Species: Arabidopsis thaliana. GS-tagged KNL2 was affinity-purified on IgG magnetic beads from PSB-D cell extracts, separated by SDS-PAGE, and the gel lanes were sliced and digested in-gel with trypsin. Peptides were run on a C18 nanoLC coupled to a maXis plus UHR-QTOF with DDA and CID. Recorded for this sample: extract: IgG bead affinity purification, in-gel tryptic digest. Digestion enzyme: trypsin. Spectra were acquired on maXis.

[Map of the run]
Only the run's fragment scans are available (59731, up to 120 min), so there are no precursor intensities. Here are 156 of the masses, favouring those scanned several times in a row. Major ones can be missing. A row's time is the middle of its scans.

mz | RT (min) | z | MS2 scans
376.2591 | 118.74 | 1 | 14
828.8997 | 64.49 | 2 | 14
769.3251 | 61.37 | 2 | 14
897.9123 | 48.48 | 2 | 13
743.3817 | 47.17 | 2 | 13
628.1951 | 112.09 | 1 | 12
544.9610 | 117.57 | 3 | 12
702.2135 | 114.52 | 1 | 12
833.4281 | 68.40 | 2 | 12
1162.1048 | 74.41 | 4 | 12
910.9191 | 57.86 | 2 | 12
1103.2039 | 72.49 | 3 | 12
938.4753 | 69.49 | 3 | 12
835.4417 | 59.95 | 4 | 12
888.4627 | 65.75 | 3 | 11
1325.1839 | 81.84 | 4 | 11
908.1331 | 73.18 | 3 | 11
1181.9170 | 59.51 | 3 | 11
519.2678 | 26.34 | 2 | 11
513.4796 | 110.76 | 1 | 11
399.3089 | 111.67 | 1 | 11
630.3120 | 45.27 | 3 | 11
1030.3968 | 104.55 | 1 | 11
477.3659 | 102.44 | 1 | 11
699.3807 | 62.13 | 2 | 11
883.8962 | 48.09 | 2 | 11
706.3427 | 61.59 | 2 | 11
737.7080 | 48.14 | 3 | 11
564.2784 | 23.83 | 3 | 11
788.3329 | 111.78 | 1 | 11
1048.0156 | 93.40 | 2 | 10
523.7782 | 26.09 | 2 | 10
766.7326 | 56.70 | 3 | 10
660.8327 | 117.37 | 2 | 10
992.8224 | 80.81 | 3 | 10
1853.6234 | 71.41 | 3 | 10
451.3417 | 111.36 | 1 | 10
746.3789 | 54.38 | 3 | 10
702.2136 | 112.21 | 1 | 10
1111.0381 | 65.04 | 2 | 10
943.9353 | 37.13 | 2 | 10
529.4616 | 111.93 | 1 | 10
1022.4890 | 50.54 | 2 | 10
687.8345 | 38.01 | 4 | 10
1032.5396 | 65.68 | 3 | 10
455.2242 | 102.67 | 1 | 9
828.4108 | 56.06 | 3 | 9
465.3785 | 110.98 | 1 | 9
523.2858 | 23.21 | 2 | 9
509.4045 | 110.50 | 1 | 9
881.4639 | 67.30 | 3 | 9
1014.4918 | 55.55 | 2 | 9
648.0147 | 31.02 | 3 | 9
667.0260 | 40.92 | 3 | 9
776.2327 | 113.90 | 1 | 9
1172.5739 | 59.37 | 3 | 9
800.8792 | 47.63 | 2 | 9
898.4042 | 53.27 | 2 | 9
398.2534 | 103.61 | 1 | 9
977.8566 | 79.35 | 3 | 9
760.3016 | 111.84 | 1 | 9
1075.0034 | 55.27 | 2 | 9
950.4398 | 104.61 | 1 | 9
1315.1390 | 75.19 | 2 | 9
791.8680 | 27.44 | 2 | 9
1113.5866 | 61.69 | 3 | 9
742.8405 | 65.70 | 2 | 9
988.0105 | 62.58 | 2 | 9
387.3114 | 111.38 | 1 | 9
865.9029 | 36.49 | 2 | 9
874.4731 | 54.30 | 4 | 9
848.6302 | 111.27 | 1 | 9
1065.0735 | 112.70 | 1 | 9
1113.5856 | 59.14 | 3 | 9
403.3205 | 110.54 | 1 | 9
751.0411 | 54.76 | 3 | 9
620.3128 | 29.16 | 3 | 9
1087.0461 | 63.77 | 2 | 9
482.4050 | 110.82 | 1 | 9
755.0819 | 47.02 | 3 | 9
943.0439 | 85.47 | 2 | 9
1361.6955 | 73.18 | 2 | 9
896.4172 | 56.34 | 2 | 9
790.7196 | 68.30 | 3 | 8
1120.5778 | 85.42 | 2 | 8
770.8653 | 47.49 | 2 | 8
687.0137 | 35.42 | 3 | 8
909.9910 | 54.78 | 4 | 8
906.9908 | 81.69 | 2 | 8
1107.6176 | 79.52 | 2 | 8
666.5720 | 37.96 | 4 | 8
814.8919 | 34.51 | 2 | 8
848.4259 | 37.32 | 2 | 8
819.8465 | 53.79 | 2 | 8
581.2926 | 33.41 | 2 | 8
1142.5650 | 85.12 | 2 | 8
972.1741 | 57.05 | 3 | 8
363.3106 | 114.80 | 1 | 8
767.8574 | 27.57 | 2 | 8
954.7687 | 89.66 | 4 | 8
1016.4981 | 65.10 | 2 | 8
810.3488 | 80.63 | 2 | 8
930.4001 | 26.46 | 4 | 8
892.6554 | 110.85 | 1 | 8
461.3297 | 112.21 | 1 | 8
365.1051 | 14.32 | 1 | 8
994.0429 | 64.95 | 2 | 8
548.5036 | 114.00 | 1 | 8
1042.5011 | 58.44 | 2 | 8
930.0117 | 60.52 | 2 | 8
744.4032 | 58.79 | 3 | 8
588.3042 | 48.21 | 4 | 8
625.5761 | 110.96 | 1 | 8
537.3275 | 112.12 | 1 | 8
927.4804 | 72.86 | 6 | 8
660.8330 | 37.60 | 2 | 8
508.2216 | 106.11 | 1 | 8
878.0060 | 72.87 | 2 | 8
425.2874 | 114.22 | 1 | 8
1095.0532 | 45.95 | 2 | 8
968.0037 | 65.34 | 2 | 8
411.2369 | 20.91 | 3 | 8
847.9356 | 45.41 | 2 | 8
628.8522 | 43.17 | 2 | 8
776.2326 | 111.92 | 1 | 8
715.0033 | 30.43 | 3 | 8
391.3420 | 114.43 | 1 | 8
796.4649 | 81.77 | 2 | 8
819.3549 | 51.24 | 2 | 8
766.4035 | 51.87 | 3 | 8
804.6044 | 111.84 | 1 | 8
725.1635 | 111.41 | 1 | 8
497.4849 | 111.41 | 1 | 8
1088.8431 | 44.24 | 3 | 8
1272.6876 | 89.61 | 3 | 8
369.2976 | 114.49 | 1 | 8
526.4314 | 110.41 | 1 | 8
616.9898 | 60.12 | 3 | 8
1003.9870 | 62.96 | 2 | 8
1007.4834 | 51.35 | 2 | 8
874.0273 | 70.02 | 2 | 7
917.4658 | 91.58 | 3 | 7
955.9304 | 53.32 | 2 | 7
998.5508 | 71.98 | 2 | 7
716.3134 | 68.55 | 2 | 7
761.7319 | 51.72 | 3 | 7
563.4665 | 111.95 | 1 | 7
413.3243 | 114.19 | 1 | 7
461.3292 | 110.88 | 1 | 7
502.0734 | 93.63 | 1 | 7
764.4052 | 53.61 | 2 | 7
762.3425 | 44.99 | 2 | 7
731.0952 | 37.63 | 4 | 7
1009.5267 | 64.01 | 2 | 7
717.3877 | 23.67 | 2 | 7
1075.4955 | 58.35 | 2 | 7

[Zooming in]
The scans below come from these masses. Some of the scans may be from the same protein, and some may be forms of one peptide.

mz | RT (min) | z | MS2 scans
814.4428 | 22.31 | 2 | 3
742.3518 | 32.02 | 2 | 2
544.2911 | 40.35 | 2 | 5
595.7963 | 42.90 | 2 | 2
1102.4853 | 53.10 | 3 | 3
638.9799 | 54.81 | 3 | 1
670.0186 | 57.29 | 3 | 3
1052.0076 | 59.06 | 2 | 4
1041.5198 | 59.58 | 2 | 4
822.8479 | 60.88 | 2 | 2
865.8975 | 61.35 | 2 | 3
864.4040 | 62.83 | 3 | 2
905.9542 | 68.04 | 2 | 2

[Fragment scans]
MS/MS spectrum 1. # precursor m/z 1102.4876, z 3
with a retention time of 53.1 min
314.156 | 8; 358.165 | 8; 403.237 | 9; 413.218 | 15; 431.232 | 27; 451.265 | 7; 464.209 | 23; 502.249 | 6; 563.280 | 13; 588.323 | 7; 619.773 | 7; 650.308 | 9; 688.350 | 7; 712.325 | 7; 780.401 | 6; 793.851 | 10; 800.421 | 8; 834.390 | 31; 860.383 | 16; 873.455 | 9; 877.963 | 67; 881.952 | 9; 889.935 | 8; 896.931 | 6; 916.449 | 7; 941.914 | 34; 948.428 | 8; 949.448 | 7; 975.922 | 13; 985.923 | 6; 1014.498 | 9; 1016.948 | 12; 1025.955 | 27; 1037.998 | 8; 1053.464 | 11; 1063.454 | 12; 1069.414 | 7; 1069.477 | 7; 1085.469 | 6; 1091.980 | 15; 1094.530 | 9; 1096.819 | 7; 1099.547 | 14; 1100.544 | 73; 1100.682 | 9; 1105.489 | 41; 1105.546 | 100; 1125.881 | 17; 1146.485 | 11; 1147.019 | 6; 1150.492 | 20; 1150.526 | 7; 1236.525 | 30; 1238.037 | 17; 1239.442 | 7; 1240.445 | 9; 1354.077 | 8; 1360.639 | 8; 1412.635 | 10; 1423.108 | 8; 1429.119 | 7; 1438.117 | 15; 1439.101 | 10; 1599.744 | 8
ID: VMTVPGNVSEFDEDQAYSVSSDNPSSVSSDR
Assignment confidence: 90%
Matched peaks:
* 464.209 = y4
* 563.280 = y5
* 650.308 = y6
* 834.390 = y8
* 948.428 = y9
* 1063.454 = y10
* 1150.492 = y11
* 712.325 = y14^2
* 793.851 = y15^2
* 1146.485 = y21^2
* 1438.117 = y27^2
* 431.232 = b4
* 1014.498 = b10
* 941.914 = y18-H2O^2
* 1429.119 = y27-H2O^2
* 314.156 = b3-H2O
* 413.218 = b4-H2O
* 780.401 = b8-H2O
* 403.237 = a4
* 1096.819 = prec-NH3^3

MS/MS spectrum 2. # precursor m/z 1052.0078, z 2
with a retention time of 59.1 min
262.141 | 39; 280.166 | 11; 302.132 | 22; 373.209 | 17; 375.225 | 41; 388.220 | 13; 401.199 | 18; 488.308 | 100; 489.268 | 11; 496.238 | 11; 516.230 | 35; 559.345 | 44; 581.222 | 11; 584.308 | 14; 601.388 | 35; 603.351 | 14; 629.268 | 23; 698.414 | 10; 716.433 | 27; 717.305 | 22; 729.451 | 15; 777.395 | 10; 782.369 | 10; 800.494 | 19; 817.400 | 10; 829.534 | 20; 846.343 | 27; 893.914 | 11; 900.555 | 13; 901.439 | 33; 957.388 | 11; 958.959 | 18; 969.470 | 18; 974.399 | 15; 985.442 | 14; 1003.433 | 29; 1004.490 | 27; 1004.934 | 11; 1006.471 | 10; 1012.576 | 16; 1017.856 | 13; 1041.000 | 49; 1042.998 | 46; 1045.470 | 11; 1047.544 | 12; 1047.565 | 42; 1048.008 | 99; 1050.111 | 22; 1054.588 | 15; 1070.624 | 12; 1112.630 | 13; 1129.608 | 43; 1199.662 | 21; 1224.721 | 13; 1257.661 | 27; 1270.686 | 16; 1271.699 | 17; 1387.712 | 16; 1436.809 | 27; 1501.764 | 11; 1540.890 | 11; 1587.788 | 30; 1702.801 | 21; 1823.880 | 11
ID: SVDVDSNEQDDVAQILLDK
Assignment confidence: 99%
Matched peaks:
* 262.141 = y2
* 375.225 = y3
* 488.308 = y4
* 601.388 = y5
* 729.451 = y6
* 800.494 = y7
* 1129.608 = y10
* 1257.661 = y11
* 1587.788 = y14
* 1702.801 = y15
* 901.439 = y16^2
* 958.959 = y17^2
* 302.132 = b3
* 401.199 = b4
* 516.230 = b5
* 717.305 = b7
* 846.343 = b8
* 974.399 = b9
* 957.388 = b9-NH3
* 1823.880 = b17-H2O
* 373.209 = a4
* 1042.998 = prec-H2O^2

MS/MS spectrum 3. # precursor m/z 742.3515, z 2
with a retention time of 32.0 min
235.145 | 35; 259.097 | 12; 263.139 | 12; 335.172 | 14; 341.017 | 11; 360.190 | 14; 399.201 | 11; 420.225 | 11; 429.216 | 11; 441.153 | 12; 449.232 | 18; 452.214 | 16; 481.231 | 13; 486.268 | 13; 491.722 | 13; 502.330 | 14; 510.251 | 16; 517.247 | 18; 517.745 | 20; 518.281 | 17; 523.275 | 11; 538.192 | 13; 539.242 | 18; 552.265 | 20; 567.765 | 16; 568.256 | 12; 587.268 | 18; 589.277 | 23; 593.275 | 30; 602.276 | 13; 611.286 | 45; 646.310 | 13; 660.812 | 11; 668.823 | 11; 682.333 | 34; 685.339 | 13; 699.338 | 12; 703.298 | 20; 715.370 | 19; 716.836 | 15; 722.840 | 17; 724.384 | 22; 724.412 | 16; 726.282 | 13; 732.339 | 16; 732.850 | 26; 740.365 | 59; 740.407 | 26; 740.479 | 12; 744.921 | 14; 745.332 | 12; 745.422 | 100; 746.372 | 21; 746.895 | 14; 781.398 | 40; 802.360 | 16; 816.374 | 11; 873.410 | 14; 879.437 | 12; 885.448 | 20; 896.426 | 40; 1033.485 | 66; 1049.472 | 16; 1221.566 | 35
ID: YVSTHDVAYWSR
Assignment confidence: 99%
Matched peaks:
* 611.286 = y4
* 682.333 = y5
* 781.398 = y6
* 896.426 = y7
* 1033.485 = y8
* 517.247 = y8^2
* 567.765 = y9^2
* 1221.566 = y10
* 660.812 = y11^2
* 263.139 = b2
* 703.298 = b6
* 873.410 = b8
* 593.275 = y4-H2O
* 602.276 = y10-H2O^2
* 235.145 = a2
* 517.745 = y8^2+i

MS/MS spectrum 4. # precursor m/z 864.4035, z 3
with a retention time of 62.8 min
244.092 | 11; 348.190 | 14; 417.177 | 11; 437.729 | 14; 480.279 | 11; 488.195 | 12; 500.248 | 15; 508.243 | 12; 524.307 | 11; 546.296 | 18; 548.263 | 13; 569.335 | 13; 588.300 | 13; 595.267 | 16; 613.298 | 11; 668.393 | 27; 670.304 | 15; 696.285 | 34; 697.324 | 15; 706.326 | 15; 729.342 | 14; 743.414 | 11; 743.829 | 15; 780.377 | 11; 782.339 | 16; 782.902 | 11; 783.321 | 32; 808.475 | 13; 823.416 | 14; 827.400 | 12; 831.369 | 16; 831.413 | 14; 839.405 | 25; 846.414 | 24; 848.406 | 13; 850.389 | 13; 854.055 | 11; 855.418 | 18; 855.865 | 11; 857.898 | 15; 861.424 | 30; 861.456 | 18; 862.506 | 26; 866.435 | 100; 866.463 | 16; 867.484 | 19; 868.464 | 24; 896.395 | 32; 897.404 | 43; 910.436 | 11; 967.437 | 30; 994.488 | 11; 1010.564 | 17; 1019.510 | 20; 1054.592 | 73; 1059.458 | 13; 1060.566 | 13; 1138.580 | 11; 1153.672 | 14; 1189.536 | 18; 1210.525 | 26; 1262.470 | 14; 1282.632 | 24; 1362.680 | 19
ID: VNPWNVEATGEALNEALSM[+15.9949]SDAEK
Assignment confidence: 90%
Matched peaks:
* 696.285 = y6
* 783.321 = y7
* 896.395 = y8
* 967.437 = y9
* 1210.525 = y11
* 1189.536 = y22^2
* 839.405 = b7
* 910.436 = b8
* 782.339 = y15-NH3^2

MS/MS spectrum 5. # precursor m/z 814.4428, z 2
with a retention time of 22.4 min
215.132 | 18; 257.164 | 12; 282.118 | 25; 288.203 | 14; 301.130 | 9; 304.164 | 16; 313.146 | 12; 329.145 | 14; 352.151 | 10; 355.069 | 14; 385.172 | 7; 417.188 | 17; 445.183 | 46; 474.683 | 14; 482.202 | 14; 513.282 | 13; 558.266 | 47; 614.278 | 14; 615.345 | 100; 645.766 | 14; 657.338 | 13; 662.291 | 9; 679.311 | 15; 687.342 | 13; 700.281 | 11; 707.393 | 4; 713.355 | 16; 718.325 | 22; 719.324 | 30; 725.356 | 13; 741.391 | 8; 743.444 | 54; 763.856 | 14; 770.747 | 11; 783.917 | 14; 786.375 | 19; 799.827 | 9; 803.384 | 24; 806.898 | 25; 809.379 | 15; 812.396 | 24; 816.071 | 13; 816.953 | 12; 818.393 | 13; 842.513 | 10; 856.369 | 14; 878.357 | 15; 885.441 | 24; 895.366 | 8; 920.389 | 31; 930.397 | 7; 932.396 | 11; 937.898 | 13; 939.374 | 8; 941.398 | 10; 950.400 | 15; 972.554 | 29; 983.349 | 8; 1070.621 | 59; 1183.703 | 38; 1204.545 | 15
ID: SGHYIVEVKPQGVSK
Assignment confidence: 99%
Matched peaks:
* 615.345 = y6
* 743.444 = y7
* 842.513 = y8
* 1070.621 = y10
* 1183.703 = y11
* 282.118 = b3
* 445.183 = b4
* 558.266 = b5
* 657.338 = b6
* 786.375 = b7
* 885.441 = b8
* 741.391 = b14^2
* 417.188 = a4
* 513.282 = internal HYIV

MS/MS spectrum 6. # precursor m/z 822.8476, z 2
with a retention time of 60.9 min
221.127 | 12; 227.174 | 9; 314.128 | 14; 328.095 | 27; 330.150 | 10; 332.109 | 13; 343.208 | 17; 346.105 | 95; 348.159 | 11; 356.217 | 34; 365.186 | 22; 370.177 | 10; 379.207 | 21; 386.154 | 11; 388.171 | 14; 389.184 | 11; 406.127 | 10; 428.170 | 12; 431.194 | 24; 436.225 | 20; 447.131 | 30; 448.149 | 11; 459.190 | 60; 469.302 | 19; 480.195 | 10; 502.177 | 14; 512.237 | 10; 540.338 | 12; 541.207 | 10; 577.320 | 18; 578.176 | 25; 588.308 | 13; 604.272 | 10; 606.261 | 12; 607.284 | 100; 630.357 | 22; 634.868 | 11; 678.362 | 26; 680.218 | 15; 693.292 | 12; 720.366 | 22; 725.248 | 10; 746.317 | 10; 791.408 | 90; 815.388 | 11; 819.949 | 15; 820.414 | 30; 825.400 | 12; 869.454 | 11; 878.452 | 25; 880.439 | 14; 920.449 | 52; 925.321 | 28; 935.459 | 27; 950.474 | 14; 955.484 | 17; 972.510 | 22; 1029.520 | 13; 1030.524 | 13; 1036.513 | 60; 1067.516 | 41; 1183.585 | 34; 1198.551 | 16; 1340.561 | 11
ID: SDEDMFEAIGNAMSK
Assignment confidence: 99%
Matched peaks:
* 365.186 = y3
* 436.225 = y4
* 607.284 = y6
* 720.366 = y7
* 791.408 = y8
* 920.449 = y9
* 1067.516 = y10
* 1198.551 = y11
* 332.109 = b3
* 447.131 = b4
* 578.176 = b5
* 725.248 = b6
* 925.321 = b8
* 348.159 = y3-NH3

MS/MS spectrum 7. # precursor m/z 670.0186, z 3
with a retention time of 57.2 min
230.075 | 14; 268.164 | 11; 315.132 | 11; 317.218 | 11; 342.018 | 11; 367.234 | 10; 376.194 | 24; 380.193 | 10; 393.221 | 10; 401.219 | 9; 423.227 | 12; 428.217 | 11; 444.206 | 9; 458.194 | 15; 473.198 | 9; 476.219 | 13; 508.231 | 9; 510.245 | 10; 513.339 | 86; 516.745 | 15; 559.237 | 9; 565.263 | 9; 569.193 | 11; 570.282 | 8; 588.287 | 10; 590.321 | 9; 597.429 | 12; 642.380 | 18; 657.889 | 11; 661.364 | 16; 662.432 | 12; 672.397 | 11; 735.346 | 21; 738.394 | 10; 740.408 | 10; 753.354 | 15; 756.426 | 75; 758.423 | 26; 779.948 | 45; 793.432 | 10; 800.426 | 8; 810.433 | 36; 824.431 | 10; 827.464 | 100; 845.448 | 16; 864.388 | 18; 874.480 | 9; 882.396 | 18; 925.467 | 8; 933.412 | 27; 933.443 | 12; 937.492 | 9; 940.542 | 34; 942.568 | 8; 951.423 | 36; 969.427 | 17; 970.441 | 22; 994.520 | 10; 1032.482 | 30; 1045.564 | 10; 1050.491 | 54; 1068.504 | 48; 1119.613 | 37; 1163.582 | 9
ID: EMLEHLESVLANEPVAVK
Assignment confidence: 99%
Matched peaks:
* 317.218 = y3
* 513.339 = y5
* 642.380 = y6
* 756.426 = y7
* 827.464 = y8
* 940.542 = y9
* 874.480 = y16^2
* 753.354 = b6
* 882.396 = b7
* 969.427 = b8
* 1068.504 = b9
* 810.433 = y8-NH3
* 735.346 = b6-H2O
* 864.388 = b7-H2O
* 951.423 = b8-H2O
* 476.219 = b8-H2O^2
* 1050.491 = b9-H2O
* 1163.582 = b10-H2O
* 268.164 = internal PVA
* 367.234 = internal PVAV
* 380.193 = internal LEH

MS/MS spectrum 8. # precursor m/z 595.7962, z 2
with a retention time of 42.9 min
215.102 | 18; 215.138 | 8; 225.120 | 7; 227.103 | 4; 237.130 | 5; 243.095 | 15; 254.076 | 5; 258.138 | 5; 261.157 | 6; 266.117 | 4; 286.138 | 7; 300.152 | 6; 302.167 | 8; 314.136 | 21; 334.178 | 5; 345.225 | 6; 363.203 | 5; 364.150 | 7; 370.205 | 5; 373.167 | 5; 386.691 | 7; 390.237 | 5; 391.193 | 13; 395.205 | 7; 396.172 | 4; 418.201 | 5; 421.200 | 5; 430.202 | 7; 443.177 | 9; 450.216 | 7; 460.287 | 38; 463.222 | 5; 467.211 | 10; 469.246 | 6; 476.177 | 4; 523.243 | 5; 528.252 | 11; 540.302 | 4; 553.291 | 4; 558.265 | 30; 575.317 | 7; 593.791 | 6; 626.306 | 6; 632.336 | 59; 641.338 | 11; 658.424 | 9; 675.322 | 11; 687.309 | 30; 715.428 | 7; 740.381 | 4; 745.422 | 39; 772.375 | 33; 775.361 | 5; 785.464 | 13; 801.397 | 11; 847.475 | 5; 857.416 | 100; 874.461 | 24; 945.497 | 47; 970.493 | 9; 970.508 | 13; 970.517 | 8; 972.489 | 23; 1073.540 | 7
ID: GYIGLEYYGR
Assignment confidence: 99%
Matched peaks:
* 395.205 = y3
* 558.265 = y4
* 687.309 = y5
* 857.416 = y7
* 970.493 = y8
* 334.178 = b3
* 391.193 = b4
* 363.203 = a4
* 300.152 = internal GLE
* 463.222 = internal GLEY

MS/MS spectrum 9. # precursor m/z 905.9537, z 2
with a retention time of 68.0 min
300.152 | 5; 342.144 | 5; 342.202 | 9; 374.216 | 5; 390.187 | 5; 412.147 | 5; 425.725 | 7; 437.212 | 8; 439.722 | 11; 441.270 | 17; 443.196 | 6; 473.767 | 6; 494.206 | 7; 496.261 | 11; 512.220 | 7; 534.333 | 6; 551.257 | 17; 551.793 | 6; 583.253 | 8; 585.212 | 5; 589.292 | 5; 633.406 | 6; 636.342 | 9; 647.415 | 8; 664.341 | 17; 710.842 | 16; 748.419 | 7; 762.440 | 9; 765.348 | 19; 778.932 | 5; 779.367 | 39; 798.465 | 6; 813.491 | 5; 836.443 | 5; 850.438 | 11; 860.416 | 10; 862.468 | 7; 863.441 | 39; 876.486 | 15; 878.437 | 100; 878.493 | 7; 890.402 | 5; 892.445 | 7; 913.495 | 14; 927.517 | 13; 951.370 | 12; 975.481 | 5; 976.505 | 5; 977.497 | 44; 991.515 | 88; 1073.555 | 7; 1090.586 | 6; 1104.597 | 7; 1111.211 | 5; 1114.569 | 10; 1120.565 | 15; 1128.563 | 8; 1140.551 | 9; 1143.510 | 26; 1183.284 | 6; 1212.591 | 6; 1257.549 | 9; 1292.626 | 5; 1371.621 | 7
ID: VIEVINPDDDFVWIH
Assignment confidence: 75%
Close rivals: something else (prob. 25%)
Matched peaks:
* 1143.510 = y9
* 1257.549 = y10
* 342.202 = b3
* 441.270 = b4
* 748.419 = b7-NH3
* 862.468 = b8-H2O
* 863.441 = b8-NH3
* 977.497 = b9-H2O

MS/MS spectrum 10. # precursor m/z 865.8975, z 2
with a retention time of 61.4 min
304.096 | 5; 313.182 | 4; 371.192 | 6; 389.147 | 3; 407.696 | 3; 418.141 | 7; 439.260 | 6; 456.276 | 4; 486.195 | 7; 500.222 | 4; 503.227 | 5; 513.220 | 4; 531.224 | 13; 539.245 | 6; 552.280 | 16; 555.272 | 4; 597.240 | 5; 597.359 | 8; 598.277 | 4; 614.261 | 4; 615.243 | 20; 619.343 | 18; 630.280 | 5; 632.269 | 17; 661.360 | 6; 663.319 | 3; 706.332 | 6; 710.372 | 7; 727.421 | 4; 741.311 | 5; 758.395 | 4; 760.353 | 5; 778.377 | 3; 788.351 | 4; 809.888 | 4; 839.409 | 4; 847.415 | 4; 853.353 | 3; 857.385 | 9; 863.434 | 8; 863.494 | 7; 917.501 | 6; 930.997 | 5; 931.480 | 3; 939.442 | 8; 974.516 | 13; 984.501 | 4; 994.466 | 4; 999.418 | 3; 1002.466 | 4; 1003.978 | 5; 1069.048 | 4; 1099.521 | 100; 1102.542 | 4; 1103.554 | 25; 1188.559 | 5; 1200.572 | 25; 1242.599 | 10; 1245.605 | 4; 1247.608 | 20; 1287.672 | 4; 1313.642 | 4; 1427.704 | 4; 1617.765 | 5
ID: DGMNLTPYEYIVC[+57.0215]R
Assignment confidence: 99%
Matched peaks:
* 710.372 = y5
* 839.409 = y6
* 1002.466 = y7
* 1099.521 = y8
* 1200.572 = y9
* 1313.642 = y10
* 1427.704 = y11
* 304.096 = b3
* 418.141 = b4
* 531.224 = b5
* 632.269 = b6
* 513.220 = b5-H2O
* 614.261 = b6-H2O
* 615.243 = b6-NH3
* 503.227 = a5
* 857.385 = prec-NH3^2

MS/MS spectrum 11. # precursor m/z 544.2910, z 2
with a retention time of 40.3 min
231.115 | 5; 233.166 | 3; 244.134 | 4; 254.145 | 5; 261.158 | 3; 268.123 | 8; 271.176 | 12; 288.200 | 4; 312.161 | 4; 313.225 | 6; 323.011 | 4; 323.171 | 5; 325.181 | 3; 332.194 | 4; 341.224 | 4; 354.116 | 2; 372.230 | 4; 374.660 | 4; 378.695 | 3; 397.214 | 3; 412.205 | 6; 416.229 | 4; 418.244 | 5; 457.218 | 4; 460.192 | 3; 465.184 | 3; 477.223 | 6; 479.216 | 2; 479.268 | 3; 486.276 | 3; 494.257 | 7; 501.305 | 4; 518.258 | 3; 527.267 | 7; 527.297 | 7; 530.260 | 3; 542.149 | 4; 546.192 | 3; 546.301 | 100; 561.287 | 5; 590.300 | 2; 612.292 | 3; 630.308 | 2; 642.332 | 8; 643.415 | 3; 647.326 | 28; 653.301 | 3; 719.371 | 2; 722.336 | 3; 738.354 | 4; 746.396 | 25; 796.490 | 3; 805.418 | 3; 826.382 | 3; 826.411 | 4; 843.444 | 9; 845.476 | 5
ID: IMPVGINMGR
Assignment confidence: 99%
Matched peaks:
* 477.223 = y4
* 590.300 = y5
* 647.326 = y6
* 746.396 = y7
* 843.444 = y8
* 460.192 = y4-NH3
* 630.308 = y6-NH3
* 826.411 = y8-NH3

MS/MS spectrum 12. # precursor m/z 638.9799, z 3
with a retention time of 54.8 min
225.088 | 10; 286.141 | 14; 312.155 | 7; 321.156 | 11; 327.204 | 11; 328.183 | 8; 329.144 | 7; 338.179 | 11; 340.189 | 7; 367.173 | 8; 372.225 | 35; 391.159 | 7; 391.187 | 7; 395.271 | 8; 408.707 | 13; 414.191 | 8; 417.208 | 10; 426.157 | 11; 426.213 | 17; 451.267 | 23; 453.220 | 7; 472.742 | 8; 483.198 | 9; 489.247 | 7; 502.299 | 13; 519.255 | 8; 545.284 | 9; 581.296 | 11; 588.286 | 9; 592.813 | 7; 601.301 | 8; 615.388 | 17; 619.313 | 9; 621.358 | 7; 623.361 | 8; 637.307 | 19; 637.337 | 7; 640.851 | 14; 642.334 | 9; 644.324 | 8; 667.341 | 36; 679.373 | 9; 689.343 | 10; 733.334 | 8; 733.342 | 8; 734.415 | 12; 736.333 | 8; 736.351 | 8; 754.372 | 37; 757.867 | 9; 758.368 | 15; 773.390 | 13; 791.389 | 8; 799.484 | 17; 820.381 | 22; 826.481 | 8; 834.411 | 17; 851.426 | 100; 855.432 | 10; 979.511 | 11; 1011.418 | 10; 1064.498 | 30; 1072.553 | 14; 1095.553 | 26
ID: MGFFLHSPFPSSEIYR
Assignment confidence: 99%
Matched peaks:
* 338.179 = y2
* 451.267 = y3
* 667.341 = y5
* 754.372 = y6
* 851.426 = y7
* 426.213 = y7^2
* 1095.553 = y9
* 483.198 = b4
* 733.342 = b6
* 367.173 = b6^2
* 820.381 = b7
* 1064.498 = b9
* 321.156 = y2-NH3
* 736.351 = y6-H2O
* 834.411 = y7-NH3
* 417.208 = y7-H2O^2
* 855.432 = y14-NH3^2
* 545.284 = internal FFLH

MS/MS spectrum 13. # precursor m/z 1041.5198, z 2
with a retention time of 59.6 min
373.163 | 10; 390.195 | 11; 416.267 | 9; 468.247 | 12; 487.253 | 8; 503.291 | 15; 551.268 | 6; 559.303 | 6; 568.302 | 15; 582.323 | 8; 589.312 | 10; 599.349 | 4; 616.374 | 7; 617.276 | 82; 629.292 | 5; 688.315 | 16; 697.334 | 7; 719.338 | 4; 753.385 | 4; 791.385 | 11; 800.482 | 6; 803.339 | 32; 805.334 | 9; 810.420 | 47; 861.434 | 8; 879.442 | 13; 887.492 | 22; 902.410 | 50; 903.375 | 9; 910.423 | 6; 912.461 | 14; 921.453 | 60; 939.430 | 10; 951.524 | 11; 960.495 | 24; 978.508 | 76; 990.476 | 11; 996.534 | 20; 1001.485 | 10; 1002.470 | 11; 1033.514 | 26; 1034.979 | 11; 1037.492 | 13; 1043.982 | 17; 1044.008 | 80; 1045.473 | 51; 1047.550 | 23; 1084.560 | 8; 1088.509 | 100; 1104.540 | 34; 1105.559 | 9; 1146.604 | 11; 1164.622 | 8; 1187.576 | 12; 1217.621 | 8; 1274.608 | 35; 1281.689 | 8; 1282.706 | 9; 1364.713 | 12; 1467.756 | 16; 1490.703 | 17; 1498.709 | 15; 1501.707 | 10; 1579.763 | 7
ID: SMLVASEFIGC[+57.0215]SPSLSGAIR
Assignment confidence: 90%
Matched peaks:
* 416.267 = y4
* 503.291 = y5
* 616.374 = y6
* 887.492 = y9
* 1104.540 = y11
* 1217.621 = y12
* 1364.713 = y13
* 589.312 = b6
* 978.508 = b9
* 1579.763 = b15
* 599.349 = y6-NH3
* 960.495 = b9-H2O

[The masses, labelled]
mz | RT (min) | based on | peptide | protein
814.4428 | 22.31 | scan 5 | SGHYIVEVKPQGVSK | TPS7
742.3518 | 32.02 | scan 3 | YVSTHDVAYWSR | TPS7
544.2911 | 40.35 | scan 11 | IMPVGINMGR | TPS7
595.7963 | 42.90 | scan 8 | GYIGLEYYGR | TPS7 (or a close relative)
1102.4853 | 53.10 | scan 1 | VMTVPGNVSEFDEDQAYSVSSDNPSSVSSDR | TPS7
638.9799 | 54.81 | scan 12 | MGFFLHSPFPSSEIYR | TPS7
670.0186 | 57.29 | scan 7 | EMLEHLESVLANEPVAVK | TPS7
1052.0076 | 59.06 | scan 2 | SVDVDSNEQDDVAQILLDK | TPS7
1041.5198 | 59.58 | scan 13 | SMLVASEFIGC[+57.0215]SPSLSGAIR | TPS7
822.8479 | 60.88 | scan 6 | SDEDMFEAIGNAMSK | TPS7
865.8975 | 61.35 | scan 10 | DGMNLTPYEYIVC[+57.0215]R | TPS7
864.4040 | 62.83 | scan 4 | VNPWNVEATGEALNEALSM[+15.9949]SDAEK | TPS7
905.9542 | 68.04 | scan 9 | VIEVINPDDDFVWIH (uncertain) | TPS7, if the peptide is right

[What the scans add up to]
- Scans 1, 2, 3, 4, 5, 6, 7, 8, 10, 11, 12 and 13: 12 peptides of Probable alpha,alpha-trehalose-phosphate synthase [UDP-forming] 7 (TPS7, Q9LMI0). These scans cover residues 30-60, 109-127, 223-238, 284-293, 299-308, 439-452, 468-511, 521-532, 720-752 and 781-795 of its 851 residues. 1 of the peptides could also come from a close relative. Scan 9 may belong here too.